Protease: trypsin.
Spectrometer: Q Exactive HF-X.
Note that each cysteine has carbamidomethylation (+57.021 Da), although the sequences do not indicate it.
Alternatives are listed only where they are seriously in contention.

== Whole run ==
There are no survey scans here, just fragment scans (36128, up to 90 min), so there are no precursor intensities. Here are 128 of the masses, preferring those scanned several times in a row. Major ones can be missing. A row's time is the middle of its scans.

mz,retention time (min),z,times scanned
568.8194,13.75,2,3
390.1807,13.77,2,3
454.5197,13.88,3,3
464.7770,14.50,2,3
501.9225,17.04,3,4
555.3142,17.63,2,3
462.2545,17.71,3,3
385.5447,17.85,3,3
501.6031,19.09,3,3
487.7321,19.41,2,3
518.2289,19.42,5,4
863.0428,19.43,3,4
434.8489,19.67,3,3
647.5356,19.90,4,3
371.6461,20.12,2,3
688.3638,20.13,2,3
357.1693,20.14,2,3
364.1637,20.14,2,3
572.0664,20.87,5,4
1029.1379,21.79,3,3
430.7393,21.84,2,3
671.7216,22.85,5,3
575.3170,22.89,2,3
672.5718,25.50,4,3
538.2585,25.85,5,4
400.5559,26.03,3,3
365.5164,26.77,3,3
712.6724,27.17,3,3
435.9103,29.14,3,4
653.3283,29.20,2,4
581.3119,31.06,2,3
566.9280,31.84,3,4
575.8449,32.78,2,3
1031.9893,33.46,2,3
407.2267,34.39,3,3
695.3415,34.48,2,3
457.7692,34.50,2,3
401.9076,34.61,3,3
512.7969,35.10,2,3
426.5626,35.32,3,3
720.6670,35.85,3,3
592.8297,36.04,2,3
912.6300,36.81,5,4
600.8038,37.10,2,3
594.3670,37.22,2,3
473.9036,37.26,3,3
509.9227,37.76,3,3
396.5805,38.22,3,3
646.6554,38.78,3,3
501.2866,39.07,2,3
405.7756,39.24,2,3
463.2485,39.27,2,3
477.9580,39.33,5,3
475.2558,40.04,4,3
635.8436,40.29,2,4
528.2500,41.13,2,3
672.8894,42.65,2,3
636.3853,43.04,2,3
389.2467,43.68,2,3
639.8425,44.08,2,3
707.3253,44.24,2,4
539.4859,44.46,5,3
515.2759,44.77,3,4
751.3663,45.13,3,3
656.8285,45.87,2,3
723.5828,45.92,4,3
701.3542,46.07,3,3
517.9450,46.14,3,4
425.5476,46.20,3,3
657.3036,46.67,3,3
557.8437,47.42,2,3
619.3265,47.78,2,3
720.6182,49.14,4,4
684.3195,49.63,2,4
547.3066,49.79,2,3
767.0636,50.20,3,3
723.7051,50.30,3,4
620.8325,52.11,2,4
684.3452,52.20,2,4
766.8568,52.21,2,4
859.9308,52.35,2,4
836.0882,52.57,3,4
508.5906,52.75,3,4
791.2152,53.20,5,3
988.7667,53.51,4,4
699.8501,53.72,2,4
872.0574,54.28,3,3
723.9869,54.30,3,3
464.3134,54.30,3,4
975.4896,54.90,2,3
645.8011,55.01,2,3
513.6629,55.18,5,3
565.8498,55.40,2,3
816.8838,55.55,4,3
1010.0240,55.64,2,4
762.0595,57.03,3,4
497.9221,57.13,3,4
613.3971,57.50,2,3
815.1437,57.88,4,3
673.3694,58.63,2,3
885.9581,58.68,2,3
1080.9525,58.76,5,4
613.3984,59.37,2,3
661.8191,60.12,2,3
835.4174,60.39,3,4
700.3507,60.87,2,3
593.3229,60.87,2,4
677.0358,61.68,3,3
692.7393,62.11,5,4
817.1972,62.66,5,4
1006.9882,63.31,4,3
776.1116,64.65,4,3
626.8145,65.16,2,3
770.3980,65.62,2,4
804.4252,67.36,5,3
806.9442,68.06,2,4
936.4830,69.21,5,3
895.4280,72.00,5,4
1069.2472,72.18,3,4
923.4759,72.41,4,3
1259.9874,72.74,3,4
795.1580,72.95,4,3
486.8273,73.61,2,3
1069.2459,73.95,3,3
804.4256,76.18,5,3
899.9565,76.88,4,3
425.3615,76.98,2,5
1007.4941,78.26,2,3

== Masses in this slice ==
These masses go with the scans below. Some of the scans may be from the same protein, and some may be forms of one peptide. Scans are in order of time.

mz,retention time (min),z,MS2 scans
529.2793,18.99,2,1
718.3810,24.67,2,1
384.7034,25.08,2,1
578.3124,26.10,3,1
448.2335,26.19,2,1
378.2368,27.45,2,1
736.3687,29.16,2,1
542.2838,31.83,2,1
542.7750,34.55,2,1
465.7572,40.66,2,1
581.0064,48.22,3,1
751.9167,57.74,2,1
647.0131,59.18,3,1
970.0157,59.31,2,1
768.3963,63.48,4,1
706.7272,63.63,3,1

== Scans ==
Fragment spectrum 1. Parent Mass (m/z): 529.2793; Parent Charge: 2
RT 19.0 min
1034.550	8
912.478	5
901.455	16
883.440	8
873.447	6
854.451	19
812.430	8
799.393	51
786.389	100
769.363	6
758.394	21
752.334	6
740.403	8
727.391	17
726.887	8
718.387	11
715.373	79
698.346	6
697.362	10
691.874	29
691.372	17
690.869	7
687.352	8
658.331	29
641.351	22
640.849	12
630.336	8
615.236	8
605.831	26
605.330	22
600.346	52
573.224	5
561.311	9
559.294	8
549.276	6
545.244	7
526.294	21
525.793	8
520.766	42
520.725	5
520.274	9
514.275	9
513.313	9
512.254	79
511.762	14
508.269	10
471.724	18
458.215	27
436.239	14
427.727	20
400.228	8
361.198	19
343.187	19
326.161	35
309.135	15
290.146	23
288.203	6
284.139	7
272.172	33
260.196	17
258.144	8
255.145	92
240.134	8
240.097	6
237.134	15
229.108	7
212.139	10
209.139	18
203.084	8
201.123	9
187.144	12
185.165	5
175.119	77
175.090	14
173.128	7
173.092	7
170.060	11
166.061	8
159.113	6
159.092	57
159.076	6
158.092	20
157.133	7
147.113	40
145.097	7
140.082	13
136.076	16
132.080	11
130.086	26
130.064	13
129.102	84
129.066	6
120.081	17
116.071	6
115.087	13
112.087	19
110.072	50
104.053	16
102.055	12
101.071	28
Interpretation: WRS(+27.99)SLQPR
Confidence: 85%
Also possible: WRSS(+27.99)LQPR (confidence 5%)
The fragments leave the site open.
What each peak is under the best match: immonium Q = 101.07 | immonium R-NH3 = 112.09 | y1-NH3 = 158.09 | immonium W = 159.09 | internal SL-CO = 173.13 | y1 = 175.12 | internal SL = 201.12 | y2-NH3 = 255.15 | y2 = 272.17 | b2-NH3 = 326.16 | b2 = 343.19 | y3 = 400.23 | y7-NH3²⁺ = 427.73 | y7²⁺ = 436.24 | b3 = 458.22 | y4 = 513.31 | p-H2O²⁺ = 520.27 | p-NH3²⁺ = 520.77 | b4 = 545.24 | y5 = 600.35 | a5 = 630.34 | b5 = 658.33 | y6-H2O = 697.36 | y6-NH3 = 698.35 | y6 = 715.37 | a6 = 758.39 | b6-NH3 = 769.36 | b6 = 786.39 | y7-NH3 = 854.45 | b7 = 883.44

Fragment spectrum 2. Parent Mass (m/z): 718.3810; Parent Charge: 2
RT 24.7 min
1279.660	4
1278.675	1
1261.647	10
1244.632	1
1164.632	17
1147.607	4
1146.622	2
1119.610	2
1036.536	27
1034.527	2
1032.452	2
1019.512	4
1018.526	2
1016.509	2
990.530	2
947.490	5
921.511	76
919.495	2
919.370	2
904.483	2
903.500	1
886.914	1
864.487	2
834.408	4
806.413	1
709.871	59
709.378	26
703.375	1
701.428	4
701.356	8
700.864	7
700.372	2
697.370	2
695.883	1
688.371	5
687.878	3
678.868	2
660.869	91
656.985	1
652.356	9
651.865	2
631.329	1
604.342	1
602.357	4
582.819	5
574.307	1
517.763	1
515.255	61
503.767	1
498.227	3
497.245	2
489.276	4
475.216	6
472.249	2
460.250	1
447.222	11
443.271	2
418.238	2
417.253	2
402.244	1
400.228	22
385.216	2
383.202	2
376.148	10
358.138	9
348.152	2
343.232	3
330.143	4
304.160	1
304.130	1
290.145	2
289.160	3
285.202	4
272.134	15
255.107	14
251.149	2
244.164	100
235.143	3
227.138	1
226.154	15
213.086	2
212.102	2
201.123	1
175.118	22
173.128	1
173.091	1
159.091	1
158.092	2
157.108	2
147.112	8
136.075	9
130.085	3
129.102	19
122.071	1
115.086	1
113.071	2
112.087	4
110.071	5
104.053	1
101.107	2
Interpretation: DRKDGYVLSLNR
Confidence: 90%
What each peak is: immonium K = 101.11 | immonium R-NH3 = 112.09 | immonium Y = 136.08 | y1-H2O = 157.11 | y1-NH3 = 158.09 | internal LS-CO = 173.13 | y1 = 175.12 | internal LS = 201.12 | b2-NH3 = 255.11 | b2 = 272.13 | internal RK = 285.20 | y2 = 289.16 | b3-NH3 = 383.20 | y3-NH3 = 385.22 | b3 = 400.23 | y3 = 402.24 | y4-NH3 = 472.25 | y4 = 489.28 | b4-H2O = 497.25 | b4-NH3 = 498.23 | b4 = 515.26 | b9²⁺ = 517.76 | b10²⁺ = 574.31 | y10²⁺ = 582.82 | y5 = 602.36 | b11²⁺ = 631.33 | y11-H2O²⁺ = 651.87 | y11-NH3²⁺ = 652.36 | y11²⁺ = 660.87 | y6 = 701.43 | p-H2O²⁺ = 709.38 | p-NH3²⁺ = 709.87 | a7 = 806.41 | b7 = 834.41 | y7 = 864.49 | y8-H2O = 903.50 | y8-NH3 = 904.48 | a8 = 919.50 | y8 = 921.51 | b8 = 947.49 | b9-H2O = 1016.51 | y9-H2O = 1018.53 | y9-NH3 = 1019.51 | b9 = 1034.53 | y9 = 1036.54 | a10 = 1119.61 | y10-H2O = 1146.62 | b10 = 1147.61 | y10 = 1164.63 | b11-NH3 = 1244.63 | b11 = 1261.65

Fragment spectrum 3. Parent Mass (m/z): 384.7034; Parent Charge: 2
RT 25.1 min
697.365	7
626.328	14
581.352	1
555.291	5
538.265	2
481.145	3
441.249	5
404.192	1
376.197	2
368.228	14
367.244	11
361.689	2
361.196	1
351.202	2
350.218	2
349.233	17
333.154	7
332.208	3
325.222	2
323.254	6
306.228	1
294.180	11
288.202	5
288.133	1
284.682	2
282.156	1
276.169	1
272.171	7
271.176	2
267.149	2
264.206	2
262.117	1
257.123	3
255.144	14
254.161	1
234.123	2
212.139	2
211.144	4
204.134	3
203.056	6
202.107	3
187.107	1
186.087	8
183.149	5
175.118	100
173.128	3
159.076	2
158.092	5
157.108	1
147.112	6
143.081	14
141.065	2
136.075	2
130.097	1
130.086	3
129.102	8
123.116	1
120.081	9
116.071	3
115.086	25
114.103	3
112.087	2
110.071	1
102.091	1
Interpretation: AAAGPEPR
Confidence: 98%
What each peak is: immonium R-NH3 = 112.09 | a2 = 115.09 | b2 = 143.08 | y1-H2O = 157.11 | y1-NH3 = 158.09 | y1 = 175.12 | y2-H2O = 254.16 | y2-NH3 = 255.14 | y2 = 272.17 | p-NH3²⁺ = 376.20 | y5-NH3 = 538.27 | y5 = 555.29 | y6 = 626.33 | y7 = 697.37

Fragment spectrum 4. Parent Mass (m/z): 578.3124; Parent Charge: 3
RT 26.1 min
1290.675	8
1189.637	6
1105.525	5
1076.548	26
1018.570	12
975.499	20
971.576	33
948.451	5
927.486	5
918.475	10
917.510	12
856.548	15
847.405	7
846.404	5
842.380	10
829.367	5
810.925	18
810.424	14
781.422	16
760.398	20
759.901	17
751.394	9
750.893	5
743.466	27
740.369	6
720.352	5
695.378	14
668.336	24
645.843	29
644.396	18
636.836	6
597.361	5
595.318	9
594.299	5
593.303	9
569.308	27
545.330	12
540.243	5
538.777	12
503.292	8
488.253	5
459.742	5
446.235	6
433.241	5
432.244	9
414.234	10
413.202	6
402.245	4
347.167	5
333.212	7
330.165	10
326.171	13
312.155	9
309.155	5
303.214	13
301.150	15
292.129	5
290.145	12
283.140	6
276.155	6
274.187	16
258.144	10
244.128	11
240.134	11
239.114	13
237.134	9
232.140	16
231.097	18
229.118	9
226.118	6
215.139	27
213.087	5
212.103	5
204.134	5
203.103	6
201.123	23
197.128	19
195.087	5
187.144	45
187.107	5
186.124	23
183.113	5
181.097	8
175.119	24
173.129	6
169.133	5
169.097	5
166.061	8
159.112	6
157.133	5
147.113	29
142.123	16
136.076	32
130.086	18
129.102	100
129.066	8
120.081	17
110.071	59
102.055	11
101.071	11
Interpretation: ITEVTLTGHISYDRK
Confidence: 99%
What each peak is: immonium E = 102.06 | immonium H = 110.07 | y1-H2O = 129.10 | y1-NH3 = 130.09 | immonium Y = 136.08 | y1 = 147.11 | a2 = 187.14 | b2-H2O = 197.13 | b2 = 215.14 | y2 = 303.21 | internal TEV-H2O = 312.16 | b3-H2O = 326.17 | internal TEV = 330.17 | y7²⁺ = 459.74 | y8²⁺ = 488.25 | y9²⁺ = 538.78 | y10²⁺ = 595.32 | y11-H2O²⁺ = 636.84 | y11²⁺ = 645.84 | y5 = 668.34 | y12²⁺ = 695.38 | y13-H2O²⁺ = 750.89 | y13-NH3²⁺ = 751.39 | y13²⁺ = 759.90 | y13²⁺ 13C = 760.40 | y6 = 781.42 | y14²⁺ = 810.42 | y14²⁺ 13C = 810.93 | y7 = 918.48 | y8 = 975.50 | y9 = 1076.55 | y10 = 1189.64 | y11 = 1290.68

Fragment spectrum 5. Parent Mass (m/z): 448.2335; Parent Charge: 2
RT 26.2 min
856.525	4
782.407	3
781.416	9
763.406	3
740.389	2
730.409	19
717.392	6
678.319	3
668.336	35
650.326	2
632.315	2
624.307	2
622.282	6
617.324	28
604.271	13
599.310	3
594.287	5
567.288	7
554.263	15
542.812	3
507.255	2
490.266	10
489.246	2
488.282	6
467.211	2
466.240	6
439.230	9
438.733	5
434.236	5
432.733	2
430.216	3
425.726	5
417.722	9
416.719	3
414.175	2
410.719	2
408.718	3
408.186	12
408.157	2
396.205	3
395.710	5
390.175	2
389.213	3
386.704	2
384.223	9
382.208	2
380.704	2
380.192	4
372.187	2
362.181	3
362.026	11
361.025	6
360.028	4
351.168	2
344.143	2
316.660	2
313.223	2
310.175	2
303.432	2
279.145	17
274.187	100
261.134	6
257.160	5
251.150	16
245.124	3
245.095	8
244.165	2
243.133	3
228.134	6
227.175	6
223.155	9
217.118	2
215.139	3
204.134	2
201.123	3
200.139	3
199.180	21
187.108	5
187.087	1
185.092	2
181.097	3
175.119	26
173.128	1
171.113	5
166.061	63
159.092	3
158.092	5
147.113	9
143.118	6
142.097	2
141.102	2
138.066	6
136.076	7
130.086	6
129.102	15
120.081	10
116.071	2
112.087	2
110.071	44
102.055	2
Interpretation: (+27.99)-HLEVDVR
Confidence: 90%
What each peak is: immonium E = 102.06 | immonium H = 110.07 | immonium R-NH3 = 112.09 | a1 = 138.07 | y1-NH3 = 158.09 | b1 = 166.06 | y1 = 175.12 | internal LE-CO = 215.14 | internal LE = 243.13 | b4-H2O²⁺ = 245.12 | a2 = 251.15 | y2-NH3 = 257.16 | b2-H2O = 261.13 | y2 = 274.19 | b2 = 279.15 | internal EVD = 344.14 | y3-NH3 = 372.19 | a3 = 380.19 | y3 = 389.21 | b3-H2O = 390.18 | b3 = 408.19 | p-H2O²⁺ = 439.23 | y4 = 488.28 | b4-H2O = 489.25 | b4 = 507.26 | a5 = 594.29 | y5-H2O = 599.31 | b5-H2O = 604.27 | y5 = 617.32 | b5 = 622.28 | y6 = 730.41

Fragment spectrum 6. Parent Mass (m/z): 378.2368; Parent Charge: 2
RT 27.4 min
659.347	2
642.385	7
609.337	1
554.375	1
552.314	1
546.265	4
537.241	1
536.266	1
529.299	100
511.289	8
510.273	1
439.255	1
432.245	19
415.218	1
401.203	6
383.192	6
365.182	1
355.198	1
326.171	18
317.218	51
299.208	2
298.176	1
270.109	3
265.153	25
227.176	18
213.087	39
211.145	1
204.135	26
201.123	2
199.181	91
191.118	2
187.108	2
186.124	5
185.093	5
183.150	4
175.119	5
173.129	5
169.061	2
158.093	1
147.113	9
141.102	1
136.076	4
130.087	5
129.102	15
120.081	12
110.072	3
Interpretation: LIPDAVK
Confidence: 99%
What each peak is: y1-H2O = 129.10 | y1-NH3 = 130.09 | y1 = 147.11 | internal IP-CO = 183.15 | internal PD-CO = 185.09 | a2 = 199.18 | internal IP = 211.15 | internal PD = 213.09 | b2 = 227.18 | y5²⁺ = 265.15 | y3-H2O = 299.21 | y3 = 317.22 | internal IPD = 326.17 | internal PDAV = 383.19 | y4-NH3 = 415.22 | y4 = 432.25 | b4 = 439.26 | y5-H2O = 511.29 | y5 = 529.30 | y6 = 642.39

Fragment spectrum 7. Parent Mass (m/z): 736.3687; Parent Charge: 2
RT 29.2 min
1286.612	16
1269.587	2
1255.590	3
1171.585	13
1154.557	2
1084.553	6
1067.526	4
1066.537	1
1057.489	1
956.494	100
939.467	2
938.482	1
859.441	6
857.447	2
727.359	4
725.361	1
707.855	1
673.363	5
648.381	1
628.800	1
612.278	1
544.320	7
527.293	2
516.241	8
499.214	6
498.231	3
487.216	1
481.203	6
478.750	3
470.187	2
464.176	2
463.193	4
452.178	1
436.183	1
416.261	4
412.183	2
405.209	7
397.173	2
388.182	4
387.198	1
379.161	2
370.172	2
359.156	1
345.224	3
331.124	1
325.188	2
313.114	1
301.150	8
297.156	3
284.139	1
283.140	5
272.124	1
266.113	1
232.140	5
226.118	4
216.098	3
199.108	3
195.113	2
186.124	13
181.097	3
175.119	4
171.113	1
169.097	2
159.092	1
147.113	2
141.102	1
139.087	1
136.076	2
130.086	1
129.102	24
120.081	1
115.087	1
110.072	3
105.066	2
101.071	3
Interpretation: GKDSQPWEQALGR
Confidence: 99%
What each peak is: immonium Q = 101.07 | immonium W = 159.09 | b2-NH3 = 169.10 | internal LG = 171.11 | y1 = 175.12 | b2 = 186.12 | internal SQ = 216.10 | internal QP = 226.12 | y2 = 232.14 | b3-H2O = 283.14 | internal PW = 284.14 | b3 = 301.15 | internal DSQ-H2O = 313.11 | internal DSQ = 331.12 | y3 = 345.22 | b4-H2O = 370.17 | b4 = 388.18 | y4 = 416.26 | y8²⁺ = 478.75 | b5-H2O = 498.23 | b5-NH3 = 499.21 | b5 = 516.24 | y5-NH3 = 527.29 | y5 = 544.32 | internal PWEQA = 612.28 | y6 = 673.36 | y12²⁺ = 707.86 | internal PWEQAL = 725.36 | p-H2O²⁺ = 727.36 | y7 = 859.44 | y8-H2O = 938.48 | y8-NH3 = 939.47 | y8 = 956.49 | y9-H2O = 1066.54 | y9-NH3 = 1067.53 | y9 = 1084.55 | y10-NH3 = 1154.56 | y10 = 1171.59 | y11-NH3 = 1269.59 | y11 = 1286.61

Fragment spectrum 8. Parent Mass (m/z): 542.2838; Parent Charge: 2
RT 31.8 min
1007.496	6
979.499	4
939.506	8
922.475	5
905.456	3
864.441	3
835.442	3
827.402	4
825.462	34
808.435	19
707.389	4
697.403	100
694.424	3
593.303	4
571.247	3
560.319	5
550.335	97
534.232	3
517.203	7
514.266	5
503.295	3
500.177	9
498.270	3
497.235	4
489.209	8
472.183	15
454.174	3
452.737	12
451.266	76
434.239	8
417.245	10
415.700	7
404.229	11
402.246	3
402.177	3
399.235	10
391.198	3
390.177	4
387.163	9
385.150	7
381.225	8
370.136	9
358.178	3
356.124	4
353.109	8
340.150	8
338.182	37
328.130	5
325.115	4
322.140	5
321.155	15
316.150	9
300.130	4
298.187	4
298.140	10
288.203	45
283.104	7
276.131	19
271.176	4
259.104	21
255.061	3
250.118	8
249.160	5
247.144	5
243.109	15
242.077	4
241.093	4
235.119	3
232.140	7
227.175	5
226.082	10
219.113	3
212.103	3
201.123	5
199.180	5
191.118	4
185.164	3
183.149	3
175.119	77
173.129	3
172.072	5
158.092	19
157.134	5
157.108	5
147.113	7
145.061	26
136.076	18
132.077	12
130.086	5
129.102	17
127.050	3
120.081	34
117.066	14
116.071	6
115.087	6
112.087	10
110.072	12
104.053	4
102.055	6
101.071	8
Interpretation: SGNQFVLYR
Confidence: 99%
What each peak is: immonium Q = 101.07 | immonium R-NH3 = 112.09 | a2 = 117.07 | immonium F = 120.08 | b2-H2O = 127.05 | immonium Y = 136.08 | b2 = 145.06 | y1-H2O = 157.11 | y1-NH3 = 158.09 | internal GN = 172.07 | y1 = 175.12 | b3-H2O = 241.09 | b3-NH3 = 242.08 | internal NQ = 243.11 | internal FV = 247.14 | b3 = 259.10 | internal GNQ = 300.13 | y2-NH3 = 321.16 | y2 = 338.18 | b4-NH3 = 370.14 | b4 = 387.16 | internal NQF = 390.18 | y3-NH3 = 434.24 | y3 = 451.27 | b5-NH3 = 517.20 | b5 = 534.23 | y4 = 550.34 | y5 = 697.40 | y6-NH3 = 808.44 | y6 = 825.46 | y7-NH3 = 922.48 | y7 = 939.51 | y8-NH3 = 979.50

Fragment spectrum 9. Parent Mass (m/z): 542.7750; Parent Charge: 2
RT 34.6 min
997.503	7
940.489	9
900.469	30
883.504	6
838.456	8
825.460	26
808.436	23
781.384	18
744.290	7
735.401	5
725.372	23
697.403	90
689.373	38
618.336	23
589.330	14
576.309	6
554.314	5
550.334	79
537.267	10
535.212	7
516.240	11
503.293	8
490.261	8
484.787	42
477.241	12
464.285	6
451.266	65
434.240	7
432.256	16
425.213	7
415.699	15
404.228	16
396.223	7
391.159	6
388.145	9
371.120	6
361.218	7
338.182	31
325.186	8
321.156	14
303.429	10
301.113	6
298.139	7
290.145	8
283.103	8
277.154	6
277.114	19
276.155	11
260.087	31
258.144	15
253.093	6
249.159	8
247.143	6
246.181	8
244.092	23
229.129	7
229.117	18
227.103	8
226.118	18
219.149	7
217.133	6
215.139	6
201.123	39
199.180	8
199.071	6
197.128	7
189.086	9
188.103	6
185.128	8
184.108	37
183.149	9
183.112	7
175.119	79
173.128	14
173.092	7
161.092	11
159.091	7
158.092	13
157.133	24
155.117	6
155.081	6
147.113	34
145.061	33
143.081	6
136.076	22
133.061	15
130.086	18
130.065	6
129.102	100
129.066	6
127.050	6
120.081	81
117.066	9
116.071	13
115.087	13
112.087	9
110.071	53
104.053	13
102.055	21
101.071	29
Compared with scan 8, this peptide measures about 0.98 Da heavier. Recurring here: that scan's b2, y1, y2, y3, y4, y5 and y6. Shifted by that mass: scan 8's b3 to 260.09, b4 to 388.15, b5 to 535.21, y7 to 940.49.
Interpretation: SGN(+0.98)QFVLYR
Confidence: 99%
What each peak is: immonium Q = 101.07 | immonium R-NH3 = 112.09 | a2 = 117.07 | immonium F = 120.08 | b2-H2O = 127.05 | immonium Y = 136.08 | b2 = 145.06 | y1-NH3 = 158.09 | y1 = 175.12 | b3 = 260.09 | internal GN(+0.98)Q = 301.11 | y2-NH3 = 321.16 | y2 = 338.18 | b4-NH3 = 371.12 | b4 = 388.15 | internal N(+0.98)QF = 391.16 | y3-NH3 = 434.24 | y3 = 451.27 | b5 = 535.21 | y4 = 550.33 | y5 = 697.40 | y6-NH3 = 808.44 | y6 = 825.46 | y7 = 940.49 | y8 = 997.50

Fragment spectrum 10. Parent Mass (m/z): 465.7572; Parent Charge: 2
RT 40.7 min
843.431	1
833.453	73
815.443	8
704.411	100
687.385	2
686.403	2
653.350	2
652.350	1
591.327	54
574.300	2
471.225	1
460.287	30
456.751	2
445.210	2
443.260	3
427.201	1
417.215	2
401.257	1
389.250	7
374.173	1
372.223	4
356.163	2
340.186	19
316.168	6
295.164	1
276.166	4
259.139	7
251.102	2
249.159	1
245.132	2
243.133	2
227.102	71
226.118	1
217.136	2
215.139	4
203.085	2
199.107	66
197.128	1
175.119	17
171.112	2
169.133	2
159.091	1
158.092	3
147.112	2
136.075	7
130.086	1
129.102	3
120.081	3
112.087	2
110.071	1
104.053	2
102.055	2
Interpretation: PELMALTR
Confidence: 99%
What each peak is: immonium E = 102.06 | immonium M = 104.05 | immonium R-NH3 = 112.09 | y1-NH3 = 158.09 | y1 = 175.12 | internal LT-H2O = 197.13 | a2 = 199.11 | internal MA = 203.09 | internal LT = 215.14 | internal LM-CO = 217.14 | b2 = 227.10 | internal EL = 243.13 | internal LM = 245.13 | y2-NH3 = 259.14 | y2 = 276.17 | internal LMA = 316.17 | b3 = 340.19 | internal ELM-H2O = 356.16 | y3-NH3 = 372.22 | internal ELM = 374.17 | y3 = 389.25 | internal MALT = 417.22 | y4-NH3 = 443.26 | internal ELMA = 445.21 | p-H2O²⁺ = 456.75 | y4 = 460.29 | b4 = 471.23 | y5-NH3 = 574.30 | y5 = 591.33 | y6-H2O = 686.40 | y6-NH3 = 687.39 | y6 = 704.41 | y7-H2O = 815.44 | y7 = 833.45

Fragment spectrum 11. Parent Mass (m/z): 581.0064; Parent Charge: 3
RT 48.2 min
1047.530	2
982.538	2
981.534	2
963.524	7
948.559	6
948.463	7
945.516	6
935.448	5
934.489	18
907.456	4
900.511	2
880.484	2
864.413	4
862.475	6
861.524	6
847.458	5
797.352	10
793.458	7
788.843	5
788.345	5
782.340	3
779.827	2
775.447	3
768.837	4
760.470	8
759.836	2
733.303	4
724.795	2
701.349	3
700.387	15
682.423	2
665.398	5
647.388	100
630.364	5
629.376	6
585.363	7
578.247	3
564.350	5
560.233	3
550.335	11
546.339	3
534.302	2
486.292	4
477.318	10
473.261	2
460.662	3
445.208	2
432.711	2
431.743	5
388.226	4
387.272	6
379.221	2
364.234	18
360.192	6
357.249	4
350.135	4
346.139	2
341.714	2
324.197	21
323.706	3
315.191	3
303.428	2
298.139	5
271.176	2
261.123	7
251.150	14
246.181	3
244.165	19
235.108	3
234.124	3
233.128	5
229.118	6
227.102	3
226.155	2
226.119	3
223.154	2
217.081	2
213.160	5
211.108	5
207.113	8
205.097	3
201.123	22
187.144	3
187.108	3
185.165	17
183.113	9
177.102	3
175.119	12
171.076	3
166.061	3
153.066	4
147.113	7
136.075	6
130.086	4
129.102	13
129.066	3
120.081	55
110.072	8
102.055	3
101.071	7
Interpretation: IHLISTQSTIPYVLR
Confidence: 99%
What each peak is: immonium Q = 101.07 | immonium H = 110.07 | immonium Y = 136.08 | y1 = 175.12 | internal IS-H2O = 183.11 | internal VL-CO = 185.17 | internal IS = 201.12 | internal VL = 213.16 | a2 = 223.15 | internal PY-CO = 233.13 | b2 = 251.15 | internal PY = 261.12 | y2-NH3 = 271.18 | y5²⁺ = 324.20 | internal PYV = 360.19 | b3 = 364.23 | y3 = 387.27 | b7-H2O²⁺ = 388.23 | b8-H2O²⁺ = 431.74 | b4 = 477.32 | b5-H2O = 546.34 | y4 = 550.34 | b5 = 564.35 | y5-NH3 = 630.36 | y5 = 647.39 | b6 = 665.40 | y6 = 760.47 | b7-H2O = 775.45 | b7 = 793.46 | y7 = 861.52 | b8-H2O = 862.48 | b8 = 880.48 | y8 = 948.56 | b9-H2O = 963.52 | b9 = 981.53 | b9 13C = 982.54
Another precursor seems to contribute: EVSFDVELPK [z=2] - y1 = 147.11 | b2 = 229.12 | y2 = 244.17 | y3 = 357.25 | y4 = 486.29 | b5 = 578.25 | y5 = 585.36 | y6 = 700.39 | y7 = 847.46 | y8 = 934.49

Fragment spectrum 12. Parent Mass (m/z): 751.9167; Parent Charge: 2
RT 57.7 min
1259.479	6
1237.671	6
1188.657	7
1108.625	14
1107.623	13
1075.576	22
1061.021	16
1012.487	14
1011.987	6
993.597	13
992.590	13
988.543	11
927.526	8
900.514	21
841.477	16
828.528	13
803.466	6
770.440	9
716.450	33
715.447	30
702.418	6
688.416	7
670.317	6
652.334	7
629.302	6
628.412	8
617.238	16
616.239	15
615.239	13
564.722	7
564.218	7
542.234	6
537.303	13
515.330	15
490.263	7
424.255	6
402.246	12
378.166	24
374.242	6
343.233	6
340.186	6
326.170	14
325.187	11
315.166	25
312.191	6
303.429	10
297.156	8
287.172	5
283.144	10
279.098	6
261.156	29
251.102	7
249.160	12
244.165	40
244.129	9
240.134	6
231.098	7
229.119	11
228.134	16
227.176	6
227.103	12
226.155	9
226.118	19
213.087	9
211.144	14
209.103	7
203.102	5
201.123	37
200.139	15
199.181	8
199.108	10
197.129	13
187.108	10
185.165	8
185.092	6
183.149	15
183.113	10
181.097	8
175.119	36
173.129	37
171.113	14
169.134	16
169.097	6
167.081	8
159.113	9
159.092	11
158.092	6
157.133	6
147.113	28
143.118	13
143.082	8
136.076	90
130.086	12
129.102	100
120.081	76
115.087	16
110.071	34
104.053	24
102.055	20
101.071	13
Interpretation: SLNLSFAGLEQVPK
Confidence: 99%
What each peak is: immonium Q = 101.07 | immonium E = 102.06 | immonium F = 120.08 | y1-H2O = 129.10 | y1-NH3 = 130.09 | y1 = 147.11 | a2 = 173.13 | b2-H2O = 183.11 | b2 = 201.12 | y2-H2O = 226.16 | y2 = 244.17 | a3 = 287.17 | b3-H2O = 297.16 | b3 = 315.17 | internal QVP = 325.19 | y3 = 343.23 | y7 = 770.44 | y8 = 841.48 | y9 = 988.54 | y10 = 1075.58 | y11 = 1188.66

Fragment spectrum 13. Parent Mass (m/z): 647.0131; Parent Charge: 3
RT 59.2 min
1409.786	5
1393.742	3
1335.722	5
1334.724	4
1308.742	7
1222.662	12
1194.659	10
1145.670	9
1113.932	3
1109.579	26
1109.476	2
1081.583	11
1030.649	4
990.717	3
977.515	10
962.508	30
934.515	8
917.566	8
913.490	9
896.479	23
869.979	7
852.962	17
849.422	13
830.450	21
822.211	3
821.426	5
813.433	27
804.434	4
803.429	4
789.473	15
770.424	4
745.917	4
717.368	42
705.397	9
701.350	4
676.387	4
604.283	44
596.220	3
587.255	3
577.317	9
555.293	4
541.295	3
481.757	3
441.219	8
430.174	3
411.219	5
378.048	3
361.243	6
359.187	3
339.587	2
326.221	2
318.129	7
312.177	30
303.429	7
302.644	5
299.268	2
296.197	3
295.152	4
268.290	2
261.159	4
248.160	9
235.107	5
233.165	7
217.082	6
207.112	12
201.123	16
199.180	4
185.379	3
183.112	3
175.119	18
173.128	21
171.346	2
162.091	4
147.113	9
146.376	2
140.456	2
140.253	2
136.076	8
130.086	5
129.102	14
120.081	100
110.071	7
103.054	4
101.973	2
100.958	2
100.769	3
Interpretation: FSVDRPFLFLIYEHR
Confidence: 99%
What each peak is: immonium H = 110.07 | immonium F = 120.08 | immonium Y = 136.08 | y1 = 175.12 | a2 = 207.11 | internal FL-CO = 233.17 | b2 = 235.11 | internal FL = 261.16 | y2-NH3 = 295.15 | y4²⁺ = 302.64 | y2 = 312.18 | y5²⁺ = 359.19 | internal YEH = 430.17 | y3 = 441.22 | b8²⁺ = 481.76 | b9²⁺ = 555.29 | y4-NH3 = 587.26 | y4 = 604.28 | y5 = 717.37 | y11²⁺ = 745.92 | y12²⁺ = 803.43 | a7 = 821.43 | y6 = 830.45 | b7 = 849.42 | y13²⁺ = 852.96 | y14²⁺ = 896.48 | a8 = 934.52 | b8 = 962.51 | y7 = 977.52 | a9 = 1081.58 | b9 = 1109.58 | a10 = 1194.66 | b10 = 1222.66 | y10 = 1334.72 | y10 13C = 1335.72

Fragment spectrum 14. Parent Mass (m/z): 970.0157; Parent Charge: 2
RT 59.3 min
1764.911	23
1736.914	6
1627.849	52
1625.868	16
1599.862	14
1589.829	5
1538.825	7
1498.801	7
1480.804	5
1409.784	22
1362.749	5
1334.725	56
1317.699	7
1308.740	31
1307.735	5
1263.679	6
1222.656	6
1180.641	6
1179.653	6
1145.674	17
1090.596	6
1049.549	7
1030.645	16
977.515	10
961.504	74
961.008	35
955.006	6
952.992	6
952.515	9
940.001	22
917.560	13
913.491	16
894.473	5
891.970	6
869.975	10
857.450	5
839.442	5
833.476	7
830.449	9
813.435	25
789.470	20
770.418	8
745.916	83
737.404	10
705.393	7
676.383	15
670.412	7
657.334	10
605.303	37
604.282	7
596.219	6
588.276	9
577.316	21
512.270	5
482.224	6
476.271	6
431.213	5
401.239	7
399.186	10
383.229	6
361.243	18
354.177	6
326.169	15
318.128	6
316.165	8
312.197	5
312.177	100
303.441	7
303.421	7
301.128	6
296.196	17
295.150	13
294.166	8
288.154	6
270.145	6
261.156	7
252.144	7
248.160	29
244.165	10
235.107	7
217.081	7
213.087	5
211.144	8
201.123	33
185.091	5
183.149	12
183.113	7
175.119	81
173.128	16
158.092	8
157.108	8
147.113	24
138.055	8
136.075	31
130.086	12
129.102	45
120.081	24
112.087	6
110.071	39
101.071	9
The same neutral mass as scan 13, in a different charge state and at about the same time. Recurring here: that scan's b10, y1, y2, y4, y6, y7, y10 and y11²⁺.
Interpretation: FSVDRPFLFLIYEHR
Confidence: 99%
What each peak is: immonium H = 110.07 | immonium R-NH3 = 112.09 | immonium F = 120.08 | immonium Y = 136.08 | y1-H2O = 157.11 | y1-NH3 = 158.09 | y1 = 175.12 | b2 = 235.11 | y2-H2O = 294.17 | y2-NH3 = 295.15 | y2 = 312.18 | b3-H2O = 316.17 | b5-NH3 = 588.28 | y4 = 604.28 | b5 = 605.30 | y11-NH3²⁺ = 737.40 | y11²⁺ = 745.92 | y6 = 830.45 | p-H2O²⁺ = 961.01 | p-NH3²⁺ = 961.50 | y7 = 977.52 | y8 = 1090.60 | b10 = 1222.66 | y10-NH3 = 1317.70 | y10 = 1334.73 | b12-H2O = 1480.80 | b12 = 1498.80 | a13 = 1599.86 | b13 = 1627.85 | a14 = 1736.91 | b14 = 1764.91

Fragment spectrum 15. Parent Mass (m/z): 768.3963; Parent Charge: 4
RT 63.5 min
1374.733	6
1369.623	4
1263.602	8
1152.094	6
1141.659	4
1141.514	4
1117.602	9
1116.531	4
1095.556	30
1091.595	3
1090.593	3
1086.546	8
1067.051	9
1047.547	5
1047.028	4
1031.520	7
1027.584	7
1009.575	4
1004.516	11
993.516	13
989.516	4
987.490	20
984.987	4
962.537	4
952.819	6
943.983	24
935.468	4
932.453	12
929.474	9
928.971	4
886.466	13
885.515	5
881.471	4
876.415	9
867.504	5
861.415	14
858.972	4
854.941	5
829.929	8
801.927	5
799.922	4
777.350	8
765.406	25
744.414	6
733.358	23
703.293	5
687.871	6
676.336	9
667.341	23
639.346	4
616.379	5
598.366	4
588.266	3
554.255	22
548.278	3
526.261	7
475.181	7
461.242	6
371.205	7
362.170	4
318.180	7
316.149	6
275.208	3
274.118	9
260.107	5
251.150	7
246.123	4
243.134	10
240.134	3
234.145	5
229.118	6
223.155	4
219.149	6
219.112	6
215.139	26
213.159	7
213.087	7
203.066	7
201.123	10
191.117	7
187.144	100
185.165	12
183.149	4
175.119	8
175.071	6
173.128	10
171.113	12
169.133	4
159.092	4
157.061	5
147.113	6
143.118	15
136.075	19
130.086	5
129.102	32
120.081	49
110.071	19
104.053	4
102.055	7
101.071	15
Interpretation: TLSSELHIPDFDIDLGTVLKVNYEHSK
Confidence: 99%
What each peak is: immonium E = 102.06 | immonium H = 110.07 | immonium F = 120.08 | y1-H2O = 129.10 | y1-NH3 = 130.09 | immonium Y = 136.08 | internal LG-CO = 143.12 | y1 = 147.11 | internal SS-H2O = 157.06 | internal LG = 171.11 | internal LS-CO = 173.13 | internal SS = 175.07 | internal VL-CO = 185.17 | a2 = 187.14 | internal LS = 201.12 | internal PD = 213.09 | internal VL = 213.16 | b2 = 215.14 | internal LH-CO = 223.16 | internal DI = 229.12 | y2 = 234.15 | internal EL = 243.13 | internal LH = 251.15 | y3 = 371.21 | internal PDFD = 475.18 | internal PDFDI = 588.27 | y12²⁺ = 687.87 | internal PDFDID = 703.29 | y13²⁺ = 744.41 | b21³⁺ = 765.41 | y6 = 777.35 | y14²⁺ = 801.93 | y7 = 876.42 | b8 = 881.47 | y25³⁺ = 952.82 | y8-NH3 = 987.49 | y17²⁺ = 989.52 | y8 = 1004.52 | y18²⁺ = 1047.03 | y19-H2O²⁺ = 1086.55 | y19²⁺ = 1095.56 | y9 = 1117.60 | y20²⁺ = 1152.09 | y12 = 1374.73

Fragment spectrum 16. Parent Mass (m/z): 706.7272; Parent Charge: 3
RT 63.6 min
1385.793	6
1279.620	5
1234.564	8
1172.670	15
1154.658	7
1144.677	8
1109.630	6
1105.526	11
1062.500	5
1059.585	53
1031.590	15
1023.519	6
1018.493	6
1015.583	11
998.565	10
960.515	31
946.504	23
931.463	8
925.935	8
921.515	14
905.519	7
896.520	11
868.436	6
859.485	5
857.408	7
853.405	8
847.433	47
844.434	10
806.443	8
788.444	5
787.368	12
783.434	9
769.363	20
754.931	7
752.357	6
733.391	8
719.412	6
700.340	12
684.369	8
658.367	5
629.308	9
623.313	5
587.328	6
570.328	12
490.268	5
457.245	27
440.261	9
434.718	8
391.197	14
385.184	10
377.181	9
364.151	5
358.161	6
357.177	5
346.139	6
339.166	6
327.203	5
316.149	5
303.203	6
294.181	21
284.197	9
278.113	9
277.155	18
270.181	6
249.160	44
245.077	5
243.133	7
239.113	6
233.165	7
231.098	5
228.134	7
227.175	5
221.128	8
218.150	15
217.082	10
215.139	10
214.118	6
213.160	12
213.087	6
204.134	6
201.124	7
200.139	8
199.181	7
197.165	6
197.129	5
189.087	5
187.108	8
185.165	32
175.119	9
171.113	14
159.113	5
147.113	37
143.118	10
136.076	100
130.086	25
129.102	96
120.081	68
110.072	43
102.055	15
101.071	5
Interpretation: YLSPRTELVLVNYIYFK
Confidence: 99%
What each peak is: immonium E = 102.06 | immonium F = 120.08 | y1-H2O = 129.10 | y1-NH3 = 130.09 | immonium Y = 136.08 | y1 = 147.11 | internal LV-CO = 185.17 | internal LS = 201.12 | internal TE-H2O = 213.09 | internal LV = 213.16 | internal VN = 214.12 | internal EL-CO = 215.14 | internal TE = 231.10 | internal EL = 243.13 | a2 = 249.16 | b2 = 277.16 | internal NY = 278.11 | y2 = 294.18 | internal LVN = 327.20 | internal VNY = 377.18 | internal NYI = 391.20 | y3 = 457.25 | internal LVNY = 490.27 | y4 = 570.33 | y5 = 733.39 | b7 = 847.43 | y15²⁺ = 921.52 | y7 = 946.50 | b8 = 960.52 | a9 = 1031.59 | b9 = 1059.59 | a10 = 1144.68 | b10-H2O = 1154.66 | b10 = 1172.67
Another precursor seems to contribute: HTFSGVASVESSSGEAFHVGK [z=3] - y2 = 204.13 | b2 = 239.11 | y3 = 303.20 | y4 = 440.26 | y5 = 587.33 | b6 = 629.31 | y6 = 658.37 | b7 = 700.34 | y8 = 844.43 | y9 = 931.46 | y10 = 1018.49 | y11 = 1105.53 | y12 = 1234.56

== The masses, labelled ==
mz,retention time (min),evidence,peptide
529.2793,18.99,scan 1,WRS(+27.99)SLQPR (site uncertain)
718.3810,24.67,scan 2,DRKDGYVLSLNR
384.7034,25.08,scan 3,AAAGPEPR
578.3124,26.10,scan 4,ITEVTLTGHISYDRK
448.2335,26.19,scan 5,(+27.99)-HLEVDVR
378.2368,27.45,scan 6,LIPDAVK
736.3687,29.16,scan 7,GKDSQPWEQALGR
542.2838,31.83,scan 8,SGNQFVLYR
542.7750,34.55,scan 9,SGN(+0.98)QFVLYR
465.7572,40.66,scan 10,PELMALTR
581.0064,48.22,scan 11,IHLISTQSTIPYVLR
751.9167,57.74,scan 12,SLNLSFAGLEQVPK
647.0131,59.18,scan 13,FSVDRPFLFLIYEHR
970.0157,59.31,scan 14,FSVDRPFLFLIYEHR
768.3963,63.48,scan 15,TLSSELHIPDFDIDLGTVLKVNYEHSK
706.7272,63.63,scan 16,YLSPRTELVLVNYIYFK